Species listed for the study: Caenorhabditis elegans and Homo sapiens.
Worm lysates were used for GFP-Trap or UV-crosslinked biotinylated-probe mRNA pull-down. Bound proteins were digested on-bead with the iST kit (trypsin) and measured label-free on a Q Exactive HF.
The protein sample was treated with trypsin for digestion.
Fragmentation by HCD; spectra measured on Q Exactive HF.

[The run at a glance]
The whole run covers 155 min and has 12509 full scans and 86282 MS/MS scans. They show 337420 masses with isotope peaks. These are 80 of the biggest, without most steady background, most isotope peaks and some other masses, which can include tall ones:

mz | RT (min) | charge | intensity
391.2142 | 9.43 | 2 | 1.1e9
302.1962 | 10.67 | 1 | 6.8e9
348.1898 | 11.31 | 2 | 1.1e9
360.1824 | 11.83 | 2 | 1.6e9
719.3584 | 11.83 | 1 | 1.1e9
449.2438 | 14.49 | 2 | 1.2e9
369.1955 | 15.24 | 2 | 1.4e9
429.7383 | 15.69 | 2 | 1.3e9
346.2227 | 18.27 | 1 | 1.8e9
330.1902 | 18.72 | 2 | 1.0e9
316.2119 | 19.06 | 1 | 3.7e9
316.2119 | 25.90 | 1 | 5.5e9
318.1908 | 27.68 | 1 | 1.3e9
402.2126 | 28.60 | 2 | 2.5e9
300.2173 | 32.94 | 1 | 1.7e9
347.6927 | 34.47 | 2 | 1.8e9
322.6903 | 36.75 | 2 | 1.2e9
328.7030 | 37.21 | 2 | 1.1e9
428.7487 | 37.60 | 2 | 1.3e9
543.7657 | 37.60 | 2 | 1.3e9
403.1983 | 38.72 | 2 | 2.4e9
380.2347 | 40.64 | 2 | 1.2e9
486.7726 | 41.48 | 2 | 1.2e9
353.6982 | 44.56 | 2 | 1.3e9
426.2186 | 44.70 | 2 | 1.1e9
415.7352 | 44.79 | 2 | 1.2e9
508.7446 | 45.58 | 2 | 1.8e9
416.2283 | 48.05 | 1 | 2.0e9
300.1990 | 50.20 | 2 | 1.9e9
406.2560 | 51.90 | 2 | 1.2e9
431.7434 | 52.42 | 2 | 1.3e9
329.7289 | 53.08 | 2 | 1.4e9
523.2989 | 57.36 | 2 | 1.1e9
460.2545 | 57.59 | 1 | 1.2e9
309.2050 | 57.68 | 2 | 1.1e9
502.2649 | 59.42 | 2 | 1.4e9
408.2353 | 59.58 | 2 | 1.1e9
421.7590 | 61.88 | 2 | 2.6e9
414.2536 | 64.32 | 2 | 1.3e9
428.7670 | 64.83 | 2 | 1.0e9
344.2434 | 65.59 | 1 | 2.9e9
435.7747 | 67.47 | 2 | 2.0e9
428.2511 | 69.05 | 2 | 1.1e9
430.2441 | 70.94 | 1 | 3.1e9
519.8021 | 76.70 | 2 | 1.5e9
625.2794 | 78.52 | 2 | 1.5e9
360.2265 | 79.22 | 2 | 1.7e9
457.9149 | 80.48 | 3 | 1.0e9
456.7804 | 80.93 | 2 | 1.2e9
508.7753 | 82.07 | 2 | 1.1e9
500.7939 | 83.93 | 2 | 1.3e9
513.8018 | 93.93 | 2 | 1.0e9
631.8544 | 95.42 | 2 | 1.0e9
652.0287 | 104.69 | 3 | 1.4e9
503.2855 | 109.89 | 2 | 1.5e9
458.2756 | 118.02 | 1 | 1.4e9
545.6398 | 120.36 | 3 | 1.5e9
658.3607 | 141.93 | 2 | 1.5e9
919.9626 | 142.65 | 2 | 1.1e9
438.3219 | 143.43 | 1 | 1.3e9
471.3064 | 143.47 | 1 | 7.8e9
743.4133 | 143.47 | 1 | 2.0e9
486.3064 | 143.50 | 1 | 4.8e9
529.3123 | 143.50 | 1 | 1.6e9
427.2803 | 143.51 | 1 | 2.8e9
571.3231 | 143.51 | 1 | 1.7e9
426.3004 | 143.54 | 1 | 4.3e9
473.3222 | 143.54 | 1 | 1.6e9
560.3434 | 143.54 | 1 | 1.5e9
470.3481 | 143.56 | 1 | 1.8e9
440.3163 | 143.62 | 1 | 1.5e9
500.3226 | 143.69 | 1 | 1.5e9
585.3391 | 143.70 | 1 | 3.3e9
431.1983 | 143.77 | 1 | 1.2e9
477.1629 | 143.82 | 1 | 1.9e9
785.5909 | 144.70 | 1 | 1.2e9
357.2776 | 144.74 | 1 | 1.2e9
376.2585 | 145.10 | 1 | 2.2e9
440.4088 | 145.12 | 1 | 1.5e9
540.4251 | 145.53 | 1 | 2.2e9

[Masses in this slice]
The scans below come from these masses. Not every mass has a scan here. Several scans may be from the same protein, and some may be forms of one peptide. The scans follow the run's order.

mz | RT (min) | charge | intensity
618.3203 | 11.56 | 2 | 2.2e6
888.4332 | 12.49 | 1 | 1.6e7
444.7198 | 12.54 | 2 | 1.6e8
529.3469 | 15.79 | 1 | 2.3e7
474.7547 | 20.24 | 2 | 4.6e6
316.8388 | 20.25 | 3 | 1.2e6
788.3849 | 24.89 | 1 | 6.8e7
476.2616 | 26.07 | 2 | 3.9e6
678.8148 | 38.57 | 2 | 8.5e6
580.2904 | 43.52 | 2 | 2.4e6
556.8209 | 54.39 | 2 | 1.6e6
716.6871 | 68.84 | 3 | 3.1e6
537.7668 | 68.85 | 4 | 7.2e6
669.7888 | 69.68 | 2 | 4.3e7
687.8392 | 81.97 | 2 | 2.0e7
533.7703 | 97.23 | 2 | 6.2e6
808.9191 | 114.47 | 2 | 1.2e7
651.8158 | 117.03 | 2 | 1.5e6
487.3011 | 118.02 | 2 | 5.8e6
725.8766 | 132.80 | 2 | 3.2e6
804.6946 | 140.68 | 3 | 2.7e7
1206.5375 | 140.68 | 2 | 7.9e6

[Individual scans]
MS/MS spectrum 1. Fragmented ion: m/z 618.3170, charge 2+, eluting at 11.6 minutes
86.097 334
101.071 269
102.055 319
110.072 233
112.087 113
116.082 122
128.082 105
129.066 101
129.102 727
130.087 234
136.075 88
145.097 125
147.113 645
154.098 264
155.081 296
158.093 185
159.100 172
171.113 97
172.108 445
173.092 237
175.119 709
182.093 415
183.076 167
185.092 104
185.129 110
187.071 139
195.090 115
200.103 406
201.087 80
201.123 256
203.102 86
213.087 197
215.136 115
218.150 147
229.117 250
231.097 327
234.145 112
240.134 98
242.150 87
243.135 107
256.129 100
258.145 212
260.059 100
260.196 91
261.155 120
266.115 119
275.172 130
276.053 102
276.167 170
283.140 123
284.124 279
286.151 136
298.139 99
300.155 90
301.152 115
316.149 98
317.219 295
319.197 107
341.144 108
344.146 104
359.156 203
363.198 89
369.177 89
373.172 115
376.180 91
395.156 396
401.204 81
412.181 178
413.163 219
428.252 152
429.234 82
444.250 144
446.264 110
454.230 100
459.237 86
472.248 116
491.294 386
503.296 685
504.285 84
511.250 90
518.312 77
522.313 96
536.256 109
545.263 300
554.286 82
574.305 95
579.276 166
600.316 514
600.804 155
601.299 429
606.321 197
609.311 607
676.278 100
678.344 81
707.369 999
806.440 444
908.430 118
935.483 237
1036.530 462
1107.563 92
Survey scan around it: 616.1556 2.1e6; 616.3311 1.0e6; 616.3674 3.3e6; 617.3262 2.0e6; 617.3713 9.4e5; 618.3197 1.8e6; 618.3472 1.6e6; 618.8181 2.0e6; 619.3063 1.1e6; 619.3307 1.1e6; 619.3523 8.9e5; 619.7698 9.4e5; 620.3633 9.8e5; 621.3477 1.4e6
Assigned peaks: 147.11 (y1), 491.29 (y4), 606.32 (y5), 707.37 (y6), 806.44 (y7), 935.48 (y8), 1036.53 (y9), 1107.56 (y10), 554.29 (y10(2+)), 200.10 (b2), 301.15 (b3), 545.26 (b10(2+)), 129.10 (y1-H2O), 130.09 (y1-NH3), 459.24 (y8-H2O(2+)), 182.09 (b2-H2O), 183.08 (b2-NH3), 283.14 (b3-H2O), 284.12 (b3-NH3), 412.18 (b4-H2O), 413.16 (b4-NH3), 511.25 (b5-H2O), 536.26 (b10-H2O(2+)), 101.07 (a1), 172.11 (a2), 609.31 (precursor-H2O(2+)), 298.14 (int. VTD-H2O), 316.15 (int. VTD), 401.20 (int. ATEV), 102.06 (immonium E), 112.09 (immonium R-NH3)
Interpretation: QATEVTDSTRK - near certain, 99%
Protein: phenylalanine--tRNA ligase (fars-1, Q9GYS8)

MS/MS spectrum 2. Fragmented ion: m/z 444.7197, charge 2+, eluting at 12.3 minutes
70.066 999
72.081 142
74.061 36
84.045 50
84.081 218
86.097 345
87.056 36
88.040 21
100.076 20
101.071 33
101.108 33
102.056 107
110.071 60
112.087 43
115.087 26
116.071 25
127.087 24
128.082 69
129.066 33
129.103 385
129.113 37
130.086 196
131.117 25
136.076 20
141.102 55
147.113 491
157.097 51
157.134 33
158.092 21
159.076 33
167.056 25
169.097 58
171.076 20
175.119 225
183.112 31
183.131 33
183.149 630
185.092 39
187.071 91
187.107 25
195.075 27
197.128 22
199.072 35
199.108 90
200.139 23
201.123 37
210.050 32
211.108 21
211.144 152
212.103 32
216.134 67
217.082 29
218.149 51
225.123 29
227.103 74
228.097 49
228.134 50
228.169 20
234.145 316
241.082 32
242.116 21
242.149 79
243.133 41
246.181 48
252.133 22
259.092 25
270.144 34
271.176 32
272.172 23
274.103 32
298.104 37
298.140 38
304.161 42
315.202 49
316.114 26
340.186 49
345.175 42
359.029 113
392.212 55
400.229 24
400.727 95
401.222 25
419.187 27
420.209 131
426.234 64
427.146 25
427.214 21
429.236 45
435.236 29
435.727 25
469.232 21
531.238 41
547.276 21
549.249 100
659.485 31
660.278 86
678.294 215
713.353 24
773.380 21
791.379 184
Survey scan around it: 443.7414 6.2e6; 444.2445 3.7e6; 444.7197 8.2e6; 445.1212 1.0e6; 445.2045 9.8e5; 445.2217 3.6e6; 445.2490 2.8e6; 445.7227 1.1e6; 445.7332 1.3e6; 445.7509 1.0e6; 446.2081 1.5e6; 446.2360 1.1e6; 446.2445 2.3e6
Assigned peaks: 147.11 (y1), 234.15 (y2), 420.21 (y4), 549.25 (y5), 678.29 (y6), 791.38 (y7), 211.14 (b2), 340.19 (b3), 469.23 (b4), 129.10 (y1-H2O), 130.09 (y1-NH3), 216.13 (y2-H2O), 345.18 (y3-H2O), 531.24 (y5-H2O), 660.28 (y6-H2O), 183.15 (a2), 159.08 (int. EG-CO), 187.07 (int. EG), 199.07 (int. ES-H2O), 217.08 (int. ES), 225.12 (int. LE-H2O), 241.08 (int. EE-H2O), 243.13 (int. LE), 259.09 (int. EE), 274.10 (int. GES), 298.10 (int. EEG-H2O), 316.11 (int. EEG), 70.07 (immonium P), 84.05 (immonium E-H2O), 84.08 (immonium K-NH3), 86.10 (immonium L/I), 101.11 (immonium K), 102.06 (immonium E)
Interpretation: PLEEGESK - near certain, 99%
Protein: Fatty acid-binding protein homolog 2 (lbp-2, Q20224)

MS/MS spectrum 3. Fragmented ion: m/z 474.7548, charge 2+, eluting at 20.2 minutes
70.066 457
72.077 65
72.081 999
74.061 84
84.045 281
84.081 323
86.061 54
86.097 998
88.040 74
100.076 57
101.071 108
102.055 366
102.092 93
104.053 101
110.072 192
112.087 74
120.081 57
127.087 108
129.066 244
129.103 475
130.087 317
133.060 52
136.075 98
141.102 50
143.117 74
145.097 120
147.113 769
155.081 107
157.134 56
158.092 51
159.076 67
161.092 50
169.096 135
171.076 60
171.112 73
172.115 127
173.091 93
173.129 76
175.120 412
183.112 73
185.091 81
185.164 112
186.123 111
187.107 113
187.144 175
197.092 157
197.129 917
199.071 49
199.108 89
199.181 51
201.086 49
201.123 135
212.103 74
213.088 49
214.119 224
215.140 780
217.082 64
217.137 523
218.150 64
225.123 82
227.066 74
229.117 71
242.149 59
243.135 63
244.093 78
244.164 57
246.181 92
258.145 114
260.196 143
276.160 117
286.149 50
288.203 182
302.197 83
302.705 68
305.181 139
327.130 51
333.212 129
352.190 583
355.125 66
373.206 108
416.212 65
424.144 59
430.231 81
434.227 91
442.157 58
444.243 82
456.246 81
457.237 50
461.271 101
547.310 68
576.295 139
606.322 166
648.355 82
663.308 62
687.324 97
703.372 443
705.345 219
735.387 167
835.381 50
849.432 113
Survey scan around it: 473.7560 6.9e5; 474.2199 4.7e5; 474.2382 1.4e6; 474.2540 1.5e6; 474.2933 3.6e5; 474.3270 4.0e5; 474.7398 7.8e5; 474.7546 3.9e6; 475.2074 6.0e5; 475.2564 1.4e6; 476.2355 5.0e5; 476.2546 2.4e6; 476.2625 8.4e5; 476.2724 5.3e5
Assigned peaks: 147.11 (y1), 218.15 (y2), 305.18 (y3), 434.23 (y4), 547.31 (y5), 648.36 (y6), 735.39 (y7), 849.43 (y8), 214.12 (b2), 129.10 (y1-H2O), 130.09 (y1-NH3), 201.12 (y2-NH3), 416.21 (y4-H2O), 197.09 (b2-NH3), 186.12 (a2), 72.08 (immonium V), 74.06 (immonium T), 84.05 (immonium E-H2O), 84.08 (immonium K-NH3), 86.10 (immonium L/I), 102.06 (immonium E)
Interpretation: VNSTLESAK - near certain, 99%
Protein: Dynactin subunit 1 (dnc-1, E2JKZ0)

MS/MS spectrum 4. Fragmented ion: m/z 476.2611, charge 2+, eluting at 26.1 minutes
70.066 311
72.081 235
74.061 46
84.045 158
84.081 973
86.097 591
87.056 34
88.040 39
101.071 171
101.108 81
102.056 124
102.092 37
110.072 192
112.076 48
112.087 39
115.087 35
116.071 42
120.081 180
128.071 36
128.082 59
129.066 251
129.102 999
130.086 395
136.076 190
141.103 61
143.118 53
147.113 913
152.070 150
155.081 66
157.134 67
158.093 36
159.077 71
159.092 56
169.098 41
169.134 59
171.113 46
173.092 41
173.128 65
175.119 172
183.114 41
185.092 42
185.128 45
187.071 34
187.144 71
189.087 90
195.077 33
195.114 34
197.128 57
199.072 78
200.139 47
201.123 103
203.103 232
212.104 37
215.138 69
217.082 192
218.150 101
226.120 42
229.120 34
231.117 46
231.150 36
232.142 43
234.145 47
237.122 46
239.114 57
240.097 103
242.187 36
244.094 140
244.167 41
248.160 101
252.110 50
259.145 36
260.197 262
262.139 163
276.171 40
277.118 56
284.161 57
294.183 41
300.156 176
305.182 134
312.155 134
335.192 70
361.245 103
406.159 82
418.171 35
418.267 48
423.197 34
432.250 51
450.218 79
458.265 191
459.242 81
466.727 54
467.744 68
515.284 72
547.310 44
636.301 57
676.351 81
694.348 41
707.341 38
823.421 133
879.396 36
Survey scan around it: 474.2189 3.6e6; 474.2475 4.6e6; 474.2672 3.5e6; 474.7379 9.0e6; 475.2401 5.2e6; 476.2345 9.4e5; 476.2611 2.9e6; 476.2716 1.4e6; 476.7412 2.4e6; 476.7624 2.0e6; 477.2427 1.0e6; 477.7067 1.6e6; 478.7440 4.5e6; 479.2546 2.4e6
Assigned peaks: 147.11 (y1), 218.15 (y2), 305.18 (y3), 418.27 (y4), 547.31 (y5), 676.35 (y6), 823.42 (y7), 276.17 (b2), 129.10 (y1-H2O), 130.09 (y1-NH3), 200.14 (y2-H2O), 201.12 (y2-NH3), 259.15 (b2-NH3), 101.11 (a1), 467.74 (precursor-NH3(2+)), 406.16 (int. FEE), 84.05 (immonium E-H2O), 84.08 (immonium K-NH3), 86.10 (immonium L/I), 102.06 (immonium E), 120.08 (immonium F)
Interpretation: KFEEISAK - near certain, 99%
Protein: Dynactin subunit 1 (dnc-1, E2JKZ0)
Further peaks fit a co-eluting peptide: AGDAWDSTK (2+, m/z 475.71): 129.07 (b2), 244.09 (b3), 248.16 (y2), 335.19 (y3), 450.22 (y4), 636.30 (y5), 707.34 (y6)

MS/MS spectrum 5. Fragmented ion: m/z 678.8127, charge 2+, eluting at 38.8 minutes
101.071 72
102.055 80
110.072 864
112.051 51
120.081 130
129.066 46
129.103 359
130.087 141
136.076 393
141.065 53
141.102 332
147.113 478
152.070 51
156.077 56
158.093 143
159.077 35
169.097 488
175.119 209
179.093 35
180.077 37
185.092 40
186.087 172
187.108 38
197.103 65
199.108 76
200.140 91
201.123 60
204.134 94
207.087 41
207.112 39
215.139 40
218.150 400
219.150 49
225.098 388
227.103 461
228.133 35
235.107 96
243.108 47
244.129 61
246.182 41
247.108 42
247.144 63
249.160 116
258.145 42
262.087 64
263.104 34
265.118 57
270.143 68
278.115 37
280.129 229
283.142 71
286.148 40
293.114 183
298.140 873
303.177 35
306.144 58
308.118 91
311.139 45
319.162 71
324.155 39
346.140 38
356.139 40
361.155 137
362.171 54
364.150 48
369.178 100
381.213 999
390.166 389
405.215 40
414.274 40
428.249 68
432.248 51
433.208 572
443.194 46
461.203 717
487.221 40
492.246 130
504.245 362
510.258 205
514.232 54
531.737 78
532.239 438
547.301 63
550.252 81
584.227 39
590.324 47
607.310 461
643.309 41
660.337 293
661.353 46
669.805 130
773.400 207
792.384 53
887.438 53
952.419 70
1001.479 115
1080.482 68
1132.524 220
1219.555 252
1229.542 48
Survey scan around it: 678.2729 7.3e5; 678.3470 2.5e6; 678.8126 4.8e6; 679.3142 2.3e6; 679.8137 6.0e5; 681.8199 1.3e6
Assigned peaks: 175.12 (y1), 303.18 (y2), 547.30 (y4), 773.40 (y6), 887.44 (y7), 1001.48 (y8), 1132.52 (y9), 1219.56 (y10), 225.10 (b2), 356.14 (b3), 584.23 (b5), 158.09 (y1-NH3), 286.15 (y2-NH3), 492.25 (y8-H2O(2+)), 207.09 (b2-H2O), 197.10 (a2), 669.81 (precursor-H2O(2+)), 101.07 (immonium Q), 102.06 (immonium E), 110.07 (immonium H)
Interpretation: HSMNNPEMLQR - near certain, 99%
Protein: RRM domain-containing protein (sup-26, D5MCR3)

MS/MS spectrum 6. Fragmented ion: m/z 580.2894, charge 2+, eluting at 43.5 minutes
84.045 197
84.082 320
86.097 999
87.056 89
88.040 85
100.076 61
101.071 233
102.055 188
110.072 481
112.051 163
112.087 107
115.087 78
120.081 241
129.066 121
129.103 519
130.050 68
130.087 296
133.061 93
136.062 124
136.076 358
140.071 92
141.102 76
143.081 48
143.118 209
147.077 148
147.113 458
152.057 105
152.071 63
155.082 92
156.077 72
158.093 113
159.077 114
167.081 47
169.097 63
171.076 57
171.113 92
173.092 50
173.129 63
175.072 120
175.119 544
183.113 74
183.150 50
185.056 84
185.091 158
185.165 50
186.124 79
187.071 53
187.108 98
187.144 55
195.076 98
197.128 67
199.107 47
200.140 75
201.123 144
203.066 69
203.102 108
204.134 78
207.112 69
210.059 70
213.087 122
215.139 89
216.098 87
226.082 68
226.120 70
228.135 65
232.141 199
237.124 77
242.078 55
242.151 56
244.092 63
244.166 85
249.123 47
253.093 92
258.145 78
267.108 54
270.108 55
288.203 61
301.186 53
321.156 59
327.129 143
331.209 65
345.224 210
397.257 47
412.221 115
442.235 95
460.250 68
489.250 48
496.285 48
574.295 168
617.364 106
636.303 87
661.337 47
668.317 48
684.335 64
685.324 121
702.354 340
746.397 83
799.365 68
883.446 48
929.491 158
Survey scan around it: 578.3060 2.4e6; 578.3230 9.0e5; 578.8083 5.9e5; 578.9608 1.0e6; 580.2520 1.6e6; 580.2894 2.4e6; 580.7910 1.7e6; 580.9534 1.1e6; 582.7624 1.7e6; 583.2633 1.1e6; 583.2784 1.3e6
Assigned peaks: 175.12 (y1), 232.14 (y2), 345.22 (y3), 460.25 (y4), 574.30 (y5), 702.35 (y6), 158.09 (y1-NH3), 685.32 (y6-NH3), 213.09 (b2-H2O), 270.11 (b3-H2O), 327.13 (b4-H2O), 102.06 (a1), 203.10 (a2), 216.10 (int. TGG), 228.14 (int. GGI), 84.05 (immonium E-H2O), 86.10 (immonium L/I), 87.06 (immonium N), 88.04 (immonium D), 101.07 (immonium Q), 112.09 (immonium R-NH3)
Interpretation: ETGGIQNDIGR - near certain, 99%
Protein: Intermediate filament protein ifc-1 (ifc-1, O45168)

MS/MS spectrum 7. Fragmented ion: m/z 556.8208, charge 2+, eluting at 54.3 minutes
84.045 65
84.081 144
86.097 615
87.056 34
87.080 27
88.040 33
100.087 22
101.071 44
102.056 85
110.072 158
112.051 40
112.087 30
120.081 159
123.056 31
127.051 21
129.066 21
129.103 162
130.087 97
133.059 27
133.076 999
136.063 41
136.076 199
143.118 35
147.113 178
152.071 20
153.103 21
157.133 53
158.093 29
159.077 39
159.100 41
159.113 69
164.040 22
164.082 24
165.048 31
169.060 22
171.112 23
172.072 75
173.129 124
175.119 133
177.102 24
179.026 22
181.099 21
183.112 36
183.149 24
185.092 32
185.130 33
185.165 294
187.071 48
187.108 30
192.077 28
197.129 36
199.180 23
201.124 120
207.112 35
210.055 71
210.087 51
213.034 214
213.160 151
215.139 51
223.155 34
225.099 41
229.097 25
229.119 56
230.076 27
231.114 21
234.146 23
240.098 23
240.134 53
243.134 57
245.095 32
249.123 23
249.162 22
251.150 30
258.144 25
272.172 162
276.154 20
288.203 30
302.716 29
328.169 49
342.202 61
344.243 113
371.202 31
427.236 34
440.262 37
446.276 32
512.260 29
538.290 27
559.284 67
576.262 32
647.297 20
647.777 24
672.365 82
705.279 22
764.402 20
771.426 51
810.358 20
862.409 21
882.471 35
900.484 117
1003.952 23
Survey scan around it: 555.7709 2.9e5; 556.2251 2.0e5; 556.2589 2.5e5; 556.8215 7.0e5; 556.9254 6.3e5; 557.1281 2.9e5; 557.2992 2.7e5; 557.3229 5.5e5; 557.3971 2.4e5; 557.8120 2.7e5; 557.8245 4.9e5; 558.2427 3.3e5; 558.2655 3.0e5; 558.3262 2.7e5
Assigned peaks: 147.11 (y1), 234.15 (y2), 371.20 (y3), 559.28 (y5), 672.37 (y6), 771.43 (y7), 900.48 (y8), 213.16 (b2), 342.20 (b3), 129.10 (y1-H2O), 130.09 (y1-NH3), 328.17 (y6-NH3(2+)), 882.47 (y8-H2O), 185.17 (a2), 84.05 (immonium E-H2O), 84.08 (immonium K-NH3), 86.10 (immonium L/I), 102.06 (immonium E), 110.07 (immonium H)
Interpretation: VLEVLTSHSK - near certain, 99%
Protein: Major facilitator superfamily (MFS) profile domain-containing protein (oat-1, G5EDU0)

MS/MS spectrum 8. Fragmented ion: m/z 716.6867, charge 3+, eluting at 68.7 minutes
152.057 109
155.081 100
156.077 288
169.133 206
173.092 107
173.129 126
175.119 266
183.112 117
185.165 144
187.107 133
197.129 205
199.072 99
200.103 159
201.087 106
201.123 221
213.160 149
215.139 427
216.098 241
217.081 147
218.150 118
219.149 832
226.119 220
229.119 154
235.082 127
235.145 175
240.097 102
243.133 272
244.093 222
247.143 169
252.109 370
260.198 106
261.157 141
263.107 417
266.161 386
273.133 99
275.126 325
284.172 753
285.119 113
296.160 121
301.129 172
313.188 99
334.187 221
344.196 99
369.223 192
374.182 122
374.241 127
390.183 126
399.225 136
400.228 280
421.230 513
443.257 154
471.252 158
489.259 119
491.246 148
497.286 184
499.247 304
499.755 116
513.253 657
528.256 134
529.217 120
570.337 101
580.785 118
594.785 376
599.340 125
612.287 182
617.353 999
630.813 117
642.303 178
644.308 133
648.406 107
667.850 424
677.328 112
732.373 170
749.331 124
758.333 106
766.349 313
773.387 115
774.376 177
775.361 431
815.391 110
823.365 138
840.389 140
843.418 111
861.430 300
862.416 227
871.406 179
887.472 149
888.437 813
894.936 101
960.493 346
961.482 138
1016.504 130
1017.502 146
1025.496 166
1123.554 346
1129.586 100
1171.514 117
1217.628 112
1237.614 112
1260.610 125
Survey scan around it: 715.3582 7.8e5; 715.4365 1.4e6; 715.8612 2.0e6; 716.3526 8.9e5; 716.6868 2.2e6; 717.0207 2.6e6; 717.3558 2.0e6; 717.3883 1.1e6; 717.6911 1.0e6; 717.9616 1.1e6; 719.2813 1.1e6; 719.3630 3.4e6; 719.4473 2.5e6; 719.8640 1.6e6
Assigned peaks: 284.17 (y2), 421.23 (y3), 617.35 (y5), 732.37 (y6), 861.43 (y7), 960.49 (y8), 1123.55 (y9), 1260.61 (y10), 630.81 (y10(2+)), 247.14 (b2), 612.29 (b5), 775.36 (b6), 888.44 (b7), 1025.50 (b8), 513.25 (b8(2+)), 594.79 (b9(2+)), 644.31 (b10(2+)), 766.35 (b12(2+)), 266.16 (y2-H2O), 843.42 (y7-H2O), 758.33 (b6-NH3), 871.41 (b7-NH3), 1171.51 (b9-NH3), 219.15 (a2), 334.19 (int. PVH), 528.26 (int. HNYL), 529.22 (int. NHNY)
Interpretation: FVNHNYLHYVEDPVHHK - near certain, 99%
Protein: Probable mitochondrial pyruvate carrier 1 (mpc-1, Q21828)

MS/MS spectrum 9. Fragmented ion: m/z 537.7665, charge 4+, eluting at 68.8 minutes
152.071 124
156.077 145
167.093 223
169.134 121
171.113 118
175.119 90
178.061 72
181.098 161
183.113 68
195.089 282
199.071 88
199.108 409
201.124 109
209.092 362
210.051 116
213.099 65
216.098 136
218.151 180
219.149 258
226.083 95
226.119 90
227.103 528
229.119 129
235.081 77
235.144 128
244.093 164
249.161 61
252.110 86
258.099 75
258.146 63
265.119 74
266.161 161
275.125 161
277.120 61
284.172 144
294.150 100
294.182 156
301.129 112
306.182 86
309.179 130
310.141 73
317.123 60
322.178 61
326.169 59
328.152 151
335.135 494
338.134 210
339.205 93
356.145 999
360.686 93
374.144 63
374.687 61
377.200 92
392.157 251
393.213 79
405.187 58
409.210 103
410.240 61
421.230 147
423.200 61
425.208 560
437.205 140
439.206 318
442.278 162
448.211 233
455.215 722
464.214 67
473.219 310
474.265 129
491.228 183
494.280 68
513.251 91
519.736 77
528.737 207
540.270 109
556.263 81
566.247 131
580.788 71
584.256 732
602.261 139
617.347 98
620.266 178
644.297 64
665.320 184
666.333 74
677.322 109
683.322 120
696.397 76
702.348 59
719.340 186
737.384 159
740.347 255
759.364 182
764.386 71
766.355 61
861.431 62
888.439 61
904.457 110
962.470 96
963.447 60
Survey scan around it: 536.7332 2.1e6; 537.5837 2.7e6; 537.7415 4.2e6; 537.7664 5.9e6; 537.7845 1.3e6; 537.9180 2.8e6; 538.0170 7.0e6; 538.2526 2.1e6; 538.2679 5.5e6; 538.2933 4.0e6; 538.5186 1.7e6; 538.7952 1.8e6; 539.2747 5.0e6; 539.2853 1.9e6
Same neutral mass as scan 8, in a different charge state and at about the same time. Shared peaks include scan 8's b7, b8(2+), b12(2+), y2, y3, y5 and y7.
Assigned peaks: 284.17 (y2), 421.23 (y3), 617.35 (y5), 309.18 (y5(2+)), 861.43 (y7), 888.44 (b7), 513.25 (b8(2+)), 766.36 (b12(2+)), 266.16 (y2-H2O), 219.15 (a2)
Interpretation: FVNHNYLHYVEDPVHHK - very likely, 90%
Protein: Probable mitochondrial pyruvate carrier 1 (mpc-1, Q21828)

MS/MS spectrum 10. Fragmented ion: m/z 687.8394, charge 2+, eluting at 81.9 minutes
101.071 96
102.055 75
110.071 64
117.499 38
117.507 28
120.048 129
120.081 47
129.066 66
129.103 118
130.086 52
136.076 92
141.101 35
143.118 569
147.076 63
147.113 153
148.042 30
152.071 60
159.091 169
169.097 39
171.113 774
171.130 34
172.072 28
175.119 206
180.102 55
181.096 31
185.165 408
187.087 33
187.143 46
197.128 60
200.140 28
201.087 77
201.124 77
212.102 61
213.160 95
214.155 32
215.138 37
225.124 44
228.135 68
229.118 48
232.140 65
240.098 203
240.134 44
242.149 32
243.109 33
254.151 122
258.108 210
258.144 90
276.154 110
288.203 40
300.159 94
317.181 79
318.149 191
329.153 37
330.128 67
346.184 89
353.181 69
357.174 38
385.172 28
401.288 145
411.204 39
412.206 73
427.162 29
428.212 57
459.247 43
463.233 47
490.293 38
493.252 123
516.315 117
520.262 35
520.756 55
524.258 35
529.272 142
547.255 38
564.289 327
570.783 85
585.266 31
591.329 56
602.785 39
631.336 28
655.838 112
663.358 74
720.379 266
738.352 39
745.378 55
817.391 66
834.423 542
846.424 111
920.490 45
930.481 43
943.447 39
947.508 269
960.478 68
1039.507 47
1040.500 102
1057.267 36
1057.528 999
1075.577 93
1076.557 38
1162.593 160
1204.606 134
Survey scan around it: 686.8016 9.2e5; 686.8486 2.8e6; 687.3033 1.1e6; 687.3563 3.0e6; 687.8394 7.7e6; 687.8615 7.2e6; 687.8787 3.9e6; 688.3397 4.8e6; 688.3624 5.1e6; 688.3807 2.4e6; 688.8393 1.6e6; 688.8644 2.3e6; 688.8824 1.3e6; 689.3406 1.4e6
Assigned peaks: 175.12 (y1), 288.20 (y2), 401.29 (y3), 516.32 (y4), 631.34 (y5), 745.38 (y6), 846.42 (y7), 960.48 (y8), 1057.53 (y9), 529.27 (y9(2+)), 602.79 (y10(2+)), 171.11 (b2), 318.15 (b3), 943.45 (y8-NH3), 1039.51 (y9-H2O), 1040.50 (y9-NH3), 520.26 (y9-H2O(2+)), 520.76 (y9-NH3(2+)), 570.78 (y10-CH4SO(2+)), 254.15 (b3-CH4SO), 143.12 (a2), 655.84 (precursor-CH4SO(2+))
Interpretation: GLM[+15.9949]PNTNDDLLR - near certain, 99%
Protein: RRM domain-containing protein (sup-26, D5MCR3)
Further peaks fit a co-eluting peptide: AVEQLNGVAFNGR (2+, m/z 687.86): 232.14 (y2), 346.18 (y3), 428.21 (b4), 493.25 (y4), 564.29 (y5), 663.36 (y6), 720.38 (y7), 834.42 (y8), 947.51 (y9), 1204.61 (y11)

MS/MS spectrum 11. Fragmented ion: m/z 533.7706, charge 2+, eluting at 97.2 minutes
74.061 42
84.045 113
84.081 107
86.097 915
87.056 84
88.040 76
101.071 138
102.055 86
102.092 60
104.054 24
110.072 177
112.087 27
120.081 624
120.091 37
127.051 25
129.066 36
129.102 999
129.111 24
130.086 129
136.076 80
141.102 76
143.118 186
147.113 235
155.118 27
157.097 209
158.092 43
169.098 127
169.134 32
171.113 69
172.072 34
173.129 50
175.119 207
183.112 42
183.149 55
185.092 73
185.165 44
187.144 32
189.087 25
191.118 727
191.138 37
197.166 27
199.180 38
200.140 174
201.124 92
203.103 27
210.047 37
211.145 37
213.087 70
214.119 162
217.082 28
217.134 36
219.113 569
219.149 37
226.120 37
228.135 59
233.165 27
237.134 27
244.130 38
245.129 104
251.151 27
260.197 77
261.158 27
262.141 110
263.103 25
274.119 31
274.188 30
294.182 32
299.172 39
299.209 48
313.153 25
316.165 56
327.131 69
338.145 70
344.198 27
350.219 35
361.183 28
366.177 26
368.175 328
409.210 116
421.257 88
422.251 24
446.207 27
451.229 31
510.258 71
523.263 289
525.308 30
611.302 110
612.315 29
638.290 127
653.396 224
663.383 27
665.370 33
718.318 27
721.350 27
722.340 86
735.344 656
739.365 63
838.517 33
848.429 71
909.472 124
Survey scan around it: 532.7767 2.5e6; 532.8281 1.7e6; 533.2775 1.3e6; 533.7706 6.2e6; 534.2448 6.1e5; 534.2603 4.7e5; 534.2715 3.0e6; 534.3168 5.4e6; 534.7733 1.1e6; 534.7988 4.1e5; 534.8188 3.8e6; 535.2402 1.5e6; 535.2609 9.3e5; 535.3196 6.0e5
Assigned peaks: 175.12 (y1), 523.26 (y4), 638.29 (y5), 735.34 (y6), 368.18 (y6(2+)), 848.43 (y7), 219.11 (b2), 158.09 (y1-NH3), 718.32 (y6-NH3), 191.12 (a2), 183.15 (int. LP-CO), 185.09 (int. PD-CO), 211.15 (int. LP), 213.09 (int. PD), 233.17 (int. FL-CO), 261.16 (int. FL), 327.13 (int. PDN), 86.10 (immonium L/I), 87.06 (immonium N), 88.04 (immonium D), 112.09 (immonium R-NH3), 120.08 (immonium F)
Interpretation: AFLPDNFSR - near certain, 98%
Protein: Dynactin subunit 1 (dnc-1, E2JKZ0)

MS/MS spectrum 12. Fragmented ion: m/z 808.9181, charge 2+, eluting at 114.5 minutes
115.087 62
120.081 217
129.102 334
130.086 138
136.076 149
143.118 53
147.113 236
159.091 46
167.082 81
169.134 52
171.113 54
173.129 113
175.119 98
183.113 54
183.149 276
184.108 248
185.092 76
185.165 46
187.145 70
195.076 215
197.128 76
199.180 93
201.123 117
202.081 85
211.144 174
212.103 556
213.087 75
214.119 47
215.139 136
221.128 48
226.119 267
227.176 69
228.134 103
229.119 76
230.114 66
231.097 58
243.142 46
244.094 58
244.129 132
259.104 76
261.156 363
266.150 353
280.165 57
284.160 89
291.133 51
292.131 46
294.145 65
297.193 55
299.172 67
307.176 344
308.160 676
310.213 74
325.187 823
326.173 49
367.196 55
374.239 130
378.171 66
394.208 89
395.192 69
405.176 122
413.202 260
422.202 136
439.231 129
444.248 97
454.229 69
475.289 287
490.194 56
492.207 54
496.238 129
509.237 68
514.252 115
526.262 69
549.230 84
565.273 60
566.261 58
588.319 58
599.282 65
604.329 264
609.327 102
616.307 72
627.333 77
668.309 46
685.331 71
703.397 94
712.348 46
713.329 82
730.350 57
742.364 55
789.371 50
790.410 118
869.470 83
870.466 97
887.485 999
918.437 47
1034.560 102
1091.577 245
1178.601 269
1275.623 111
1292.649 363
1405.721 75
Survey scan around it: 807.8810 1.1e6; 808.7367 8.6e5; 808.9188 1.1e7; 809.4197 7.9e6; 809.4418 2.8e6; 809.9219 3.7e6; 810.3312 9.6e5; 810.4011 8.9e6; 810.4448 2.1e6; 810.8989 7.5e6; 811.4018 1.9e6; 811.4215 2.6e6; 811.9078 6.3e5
Assigned peaks: 147.11 (y1), 261.16 (y2), 374.24 (y3), 475.29 (y4), 604.33 (y5), 703.40 (y6), 887.49 (y8), 444.25 (y8(2+)), 1034.56 (y9), 1091.58 (y10), 1178.60 (y11), 1292.65 (y12), 1405.72 (y13), 212.10 (b2), 325.19 (b3), 439.23 (b4), 526.26 (b5), 730.35 (b7), 129.10 (y1-H2O), 130.09 (y1-NH3), 244.13 (y2-NH3), 869.47 (y8-H2O), 870.47 (y8-NH3), 1275.62 (y12-NH3), 195.08 (b2-NH3), 307.18 (b3-H2O), 308.16 (b3-NH3), 422.20 (b4-NH3), 509.24 (b5-NH3), 565.27 (b6-H2O), 566.26 (b6-NH3), 712.35 (b7-H2O), 713.33 (b7-NH3), 184.11 (a2), 297.19 (a3), 167.08 (int. PS-H2O), 183.15 (int. PL-CO), 185.09 (int. PS), 187.15 (int. TL-CO), 197.13 (int. TL-H2O), 201.12 (int. VE-CO), 202.08 (int. NS), 211.14 (int. PL), 213.09 (int. ET-H2O), 215.14 (int. TL), 228.13 (int. LN), 229.12 (int. VE), 231.10 (int. ET), 259.10 (int. NSG), 266.15 (int. PSV-H2O), 284.16 (int. PSV), 292.13 (int. SGF), 413.20 (int. PSVE), 514.25 (int. PSVET), 616.31 (int. PLNSGF), 627.33 (int. PSVETL), 120.08 (immonium F)
Interpretation: NPLNSGFPSVETLNK - near certain, 99%
Protein: T20D4.11-like domain-containing protein (CELE_D1086.1, O17726)

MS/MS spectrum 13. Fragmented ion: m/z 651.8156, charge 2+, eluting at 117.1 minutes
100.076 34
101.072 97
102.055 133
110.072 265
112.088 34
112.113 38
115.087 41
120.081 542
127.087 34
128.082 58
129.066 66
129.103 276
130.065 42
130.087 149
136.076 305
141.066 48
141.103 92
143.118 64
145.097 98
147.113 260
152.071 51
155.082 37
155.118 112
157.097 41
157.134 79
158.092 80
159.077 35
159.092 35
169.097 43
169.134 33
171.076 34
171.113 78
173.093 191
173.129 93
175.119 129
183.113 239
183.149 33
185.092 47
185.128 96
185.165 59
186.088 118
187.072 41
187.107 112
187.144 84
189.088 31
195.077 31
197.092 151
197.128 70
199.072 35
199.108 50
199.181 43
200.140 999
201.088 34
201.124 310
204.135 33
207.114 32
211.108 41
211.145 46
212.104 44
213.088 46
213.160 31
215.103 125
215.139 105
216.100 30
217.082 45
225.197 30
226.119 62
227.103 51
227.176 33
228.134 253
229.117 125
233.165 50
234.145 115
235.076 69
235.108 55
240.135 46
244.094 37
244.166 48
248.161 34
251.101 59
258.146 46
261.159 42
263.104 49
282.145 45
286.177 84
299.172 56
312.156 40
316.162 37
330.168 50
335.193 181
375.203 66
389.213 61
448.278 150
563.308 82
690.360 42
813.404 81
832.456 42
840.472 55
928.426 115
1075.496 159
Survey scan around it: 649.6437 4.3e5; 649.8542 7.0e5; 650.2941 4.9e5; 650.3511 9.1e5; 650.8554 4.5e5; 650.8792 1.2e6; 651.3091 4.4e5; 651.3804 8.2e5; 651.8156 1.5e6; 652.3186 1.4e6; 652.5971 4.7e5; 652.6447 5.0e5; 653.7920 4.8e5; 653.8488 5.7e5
Assigned peaks: 147.11 (y1), 234.15 (y2), 335.19 (y3), 448.28 (y4), 563.31 (y5), 813.40 (y7), 928.43 (y8), 1075.50 (y9), 228.13 (b2), 375.20 (b3), 129.10 (y1-H2O), 130.09 (y1-NH3), 211.11 (b2-NH3), 200.14 (a2), 312.16 (int. N[+0.9840]LT-H2O), 330.17 (int. N[+0.9840]LT), 120.08 (immonium F), 136.08 (immonium Y)
Interpretation: NLFDYSN[+0.9840]LTSK - near certain, 99%
Protein: Fatty acid-binding protein homolog 2 (lbp-2, Q20224) (or a close relative)

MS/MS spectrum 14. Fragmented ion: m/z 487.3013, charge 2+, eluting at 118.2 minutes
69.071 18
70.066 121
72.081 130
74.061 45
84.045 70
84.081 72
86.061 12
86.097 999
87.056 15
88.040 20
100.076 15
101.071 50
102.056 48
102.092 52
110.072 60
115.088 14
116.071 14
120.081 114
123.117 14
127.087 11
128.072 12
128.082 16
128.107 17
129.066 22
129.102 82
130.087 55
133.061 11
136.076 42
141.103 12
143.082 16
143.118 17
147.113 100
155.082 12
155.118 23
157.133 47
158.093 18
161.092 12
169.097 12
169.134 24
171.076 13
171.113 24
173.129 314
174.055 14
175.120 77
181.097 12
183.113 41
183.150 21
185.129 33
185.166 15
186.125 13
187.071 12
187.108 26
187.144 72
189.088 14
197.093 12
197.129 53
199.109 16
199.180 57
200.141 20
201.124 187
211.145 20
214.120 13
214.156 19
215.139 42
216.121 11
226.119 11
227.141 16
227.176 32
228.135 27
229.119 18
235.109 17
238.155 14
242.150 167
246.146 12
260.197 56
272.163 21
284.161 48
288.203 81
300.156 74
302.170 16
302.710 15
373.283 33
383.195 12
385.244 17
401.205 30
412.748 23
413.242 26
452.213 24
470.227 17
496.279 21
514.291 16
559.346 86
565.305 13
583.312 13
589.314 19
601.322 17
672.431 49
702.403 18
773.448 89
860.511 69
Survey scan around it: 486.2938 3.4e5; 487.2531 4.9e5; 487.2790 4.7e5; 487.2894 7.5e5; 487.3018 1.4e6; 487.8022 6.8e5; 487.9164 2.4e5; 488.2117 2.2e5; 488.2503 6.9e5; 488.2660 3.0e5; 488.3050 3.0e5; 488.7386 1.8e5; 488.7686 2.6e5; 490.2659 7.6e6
Assigned peaks: 147.11 (y1), 260.20 (y2), 373.28 (y3), 559.35 (y5), 672.43 (y6), 860.51 (y8), 201.12 (b2), 302.17 (b3), 601.32 (b6), 129.10 (y1-H2O), 130.09 (y1-NH3), 183.11 (b2-H2O), 284.16 (b3-H2O), 583.31 (b6-H2O), 173.13 (a2), 157.13 (int. IA-CO), 161.09 (int. ST-CO), 171.08 (int. ST-H2O), 185.13 (int. IA), 187.07 (int. AD), 187.14 (int. TI-CO), 189.09 (int. ST), 197.13 (int. TI-H2O), 199.18 (int. LI-CO), 215.14 (int. TI), 227.18 (int. LI), 229.12 (int. DL), 300.16 (int. IAD), 401.21 (int. TIAD), 413.24 (int. IADL), 74.06 (immonium T), 84.08 (immonium K-NH3), 86.10 (immonium L/I), 88.04 (immonium D)
Interpretation: ISTIADLIK - near certain, 98%
Protein: Small-subunit processome Utp12 domain-containing protein (CELE_T10B5.3, O76407)

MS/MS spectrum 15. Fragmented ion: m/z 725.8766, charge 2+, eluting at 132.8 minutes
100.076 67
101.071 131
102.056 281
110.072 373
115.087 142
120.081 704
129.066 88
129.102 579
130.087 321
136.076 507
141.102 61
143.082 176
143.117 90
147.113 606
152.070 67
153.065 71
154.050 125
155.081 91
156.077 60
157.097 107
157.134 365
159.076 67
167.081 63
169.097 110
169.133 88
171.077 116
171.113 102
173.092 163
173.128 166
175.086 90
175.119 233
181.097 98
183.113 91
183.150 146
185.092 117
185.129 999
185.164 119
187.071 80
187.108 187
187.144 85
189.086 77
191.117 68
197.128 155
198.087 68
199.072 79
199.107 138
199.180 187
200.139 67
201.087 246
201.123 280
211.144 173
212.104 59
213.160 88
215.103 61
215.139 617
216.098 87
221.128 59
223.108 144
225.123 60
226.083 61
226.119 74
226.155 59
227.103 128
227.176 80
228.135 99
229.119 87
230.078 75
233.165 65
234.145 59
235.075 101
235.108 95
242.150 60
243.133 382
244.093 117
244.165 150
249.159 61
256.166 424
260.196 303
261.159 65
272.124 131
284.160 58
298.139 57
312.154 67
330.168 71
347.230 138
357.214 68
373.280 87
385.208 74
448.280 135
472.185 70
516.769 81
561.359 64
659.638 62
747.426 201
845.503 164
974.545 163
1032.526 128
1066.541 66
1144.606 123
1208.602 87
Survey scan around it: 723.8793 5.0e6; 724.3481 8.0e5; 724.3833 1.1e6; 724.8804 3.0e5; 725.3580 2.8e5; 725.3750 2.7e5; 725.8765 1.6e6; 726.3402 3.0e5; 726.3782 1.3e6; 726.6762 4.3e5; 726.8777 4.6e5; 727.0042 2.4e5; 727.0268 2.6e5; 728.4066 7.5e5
Assigned peaks: 147.11 (y1), 260.20 (y2), 373.28 (y3), 845.50 (y7), 974.55 (y8), 1208.60 (y10), 243.13 (b2), 330.17 (b3), 129.10 (y1-H2O), 130.09 (y1-NH3), 1144.61 (y10-CH4SO), 225.12 (b2-H2O), 312.15 (b3-H2O), 215.14 (a2), 102.06 (immonium E)
Interpretation: LESM[+15.9949]ETELEILK - very likely, 90%
Protein: Dynactin subunit 1 (dnc-1, E2JKZ0)

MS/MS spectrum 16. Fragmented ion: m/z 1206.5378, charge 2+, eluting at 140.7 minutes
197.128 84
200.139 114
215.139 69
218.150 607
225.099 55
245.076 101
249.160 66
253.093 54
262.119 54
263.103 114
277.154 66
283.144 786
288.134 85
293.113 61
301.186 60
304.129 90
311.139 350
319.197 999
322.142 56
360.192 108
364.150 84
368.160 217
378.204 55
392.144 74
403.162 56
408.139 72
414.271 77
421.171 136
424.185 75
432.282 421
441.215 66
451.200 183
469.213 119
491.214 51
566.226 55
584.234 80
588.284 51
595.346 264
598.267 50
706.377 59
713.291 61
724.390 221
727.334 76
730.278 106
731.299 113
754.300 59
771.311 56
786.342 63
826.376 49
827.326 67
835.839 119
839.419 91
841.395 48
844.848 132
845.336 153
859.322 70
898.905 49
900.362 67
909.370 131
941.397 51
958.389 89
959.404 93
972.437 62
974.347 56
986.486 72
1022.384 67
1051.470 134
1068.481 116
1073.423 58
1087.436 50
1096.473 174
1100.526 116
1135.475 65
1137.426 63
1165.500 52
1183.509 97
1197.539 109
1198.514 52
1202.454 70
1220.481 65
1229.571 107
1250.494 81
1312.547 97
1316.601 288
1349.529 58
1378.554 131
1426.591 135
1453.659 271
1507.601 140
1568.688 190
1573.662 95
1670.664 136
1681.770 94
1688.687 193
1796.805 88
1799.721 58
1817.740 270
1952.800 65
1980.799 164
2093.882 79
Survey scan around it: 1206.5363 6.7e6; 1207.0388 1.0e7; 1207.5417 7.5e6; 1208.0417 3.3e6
Assigned peaks: 218.15 (y2), 319.20 (y3), 432.28 (y4), 595.35 (y5), 724.39 (y6), 839.42 (y7), 986.49 (y8), 1100.53 (y9), 1229.57 (y10), 1316.60 (y11), 1453.66 (y12), 727.33 (y12(2+)), 1568.69 (y13), 1681.77 (y14), 841.40 (y14(2+)), 1796.81 (y15), 898.91 (y15(2+)), 972.44 (y16(2+)), 1051.47 (y18(2+)), 311.14 (b2), 368.16 (b3), 469.21 (b4), 731.30 (b6), 1096.47 (b9), 1183.51 (b10), 1312.55 (b11), 1426.59 (b12), 1573.66 (b13), 1688.69 (b14), 844.85 (b14(2+)), 1817.74 (b15), 909.37 (b15(2+)), 1980.80 (b16), 2093.88 (b17), 200.14 (y2-H2O), 301.19 (y3-H2O), 414.27 (y4-H2O), 706.38 (y6-H2O), 451.20 (b4-H2O), 598.27 (b5-H2O), 713.29 (b6-H2O), 826.38 (b7-H2O), 941.40 (b8-H2O), 1165.50 (b10-H2O), 1670.66 (b14-H2O), 835.84 (b14-H2O(2+)), 1799.72 (b15-H2O), 900.36 (b15-H2O(2+)), 283.14 (a2), 441.22 (a4), 1068.48 (a9), 1952.80 (a16), 1197.54 (precursor-H2O(2+)), 197.13 (int. LT-H2O), 215.14 (int. LT), 225.10 (int. HS), 245.08 (int. DE), 249.16 (int. YL-CO), 253.09 (int. DH), 262.12 (int. NF), 263.10 (int. FD), 277.15 (int. YL), 293.11 (int. EY), 304.13 (int. YGT-H2O), 322.14 (int. YGT), 360.19 (int. YLT-H2O), 364.15 (int. TFD), 378.20 (int. YLT), 392.14 (int. FDE), 408.14 (int. DEY), 421.17 (int. GTFD), 491.21 (int. FDLD)
Interpretation: FYGTFDLDHSENFDEYLTAK - near certain, 99%
Protein: Fatty acid-binding protein homolog 2 (lbp-2, Q20224) (or a close relative)

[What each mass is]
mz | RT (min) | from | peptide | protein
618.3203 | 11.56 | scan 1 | QATEVTDSTRK | fars-1
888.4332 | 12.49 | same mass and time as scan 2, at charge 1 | PLEEGESK | lbp-2
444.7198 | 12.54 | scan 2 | PLEEGESK | lbp-2
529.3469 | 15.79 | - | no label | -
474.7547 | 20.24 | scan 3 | VNSTLESAK | dnc-1
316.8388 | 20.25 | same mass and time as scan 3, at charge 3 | VNSTLESAK | dnc-1
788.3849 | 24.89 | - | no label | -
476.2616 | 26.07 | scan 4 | KFEEISAK | dnc-1
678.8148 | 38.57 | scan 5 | HSMNNPEMLQR | sup-26
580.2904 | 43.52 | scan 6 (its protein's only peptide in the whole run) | ETGGIQNDIGR | ifc-1 (rests on one peptide)
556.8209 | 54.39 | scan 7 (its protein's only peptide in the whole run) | VLEVLTSHSK | oat-1 (rests on one peptide)
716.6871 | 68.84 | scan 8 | FVNHNYLHYVEDPVHHK | mpc-1
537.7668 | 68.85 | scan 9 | FVNHNYLHYVEDPVHHK | mpc-1
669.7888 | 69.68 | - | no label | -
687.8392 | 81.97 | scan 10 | GLM[+15.9949]PNTNDDLLR | sup-26
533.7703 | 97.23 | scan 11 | AFLPDNFSR | dnc-1
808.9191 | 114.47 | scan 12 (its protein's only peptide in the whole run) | NPLNSGFPSVETLNK | T20D4.11-like domain-containing protein (O17726) (rests on one peptide)
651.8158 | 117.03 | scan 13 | NLFDYSN[+0.9840]LTSK | lbp-2 (or a close relative)
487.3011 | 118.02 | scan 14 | ISTIADLIK | Small-subunit processome Utp12 domain-containing protein (O76407)
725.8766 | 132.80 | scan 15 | LESM[+15.9949]ETELEILK | dnc-1
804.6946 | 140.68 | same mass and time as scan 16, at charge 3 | FYGTFDLDHSENFDEYLTAK | lbp-2 (or a close relative)
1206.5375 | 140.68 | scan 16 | FYGTFDLDHSENFDEYLTAK | lbp-2 (or a close relative)

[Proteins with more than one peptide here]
- Scans 2, 13 and 16: 3 peptides of Fatty acid-binding protein homolog 2 (lbp-2, Q20224). These scans cover residues 26-45, 71-81 and 122-129 of its 161 residues. 2 of the peptides could also come from a close relative.
- Scans 3, 4, 11 and 15: 4 peptides of Dynactin subunit 1 (dnc-1, E2JKZ0). These scans cover residues 434-445, 698-706, 1013-1021 and 1339-1346 of its 1351 residues.
- Scans 5 and 10: 2 peptides of RRM domain-containing protein (sup-26, D5MCR3). These scans cover residues 154-165 and 317-327 of its 476 residues.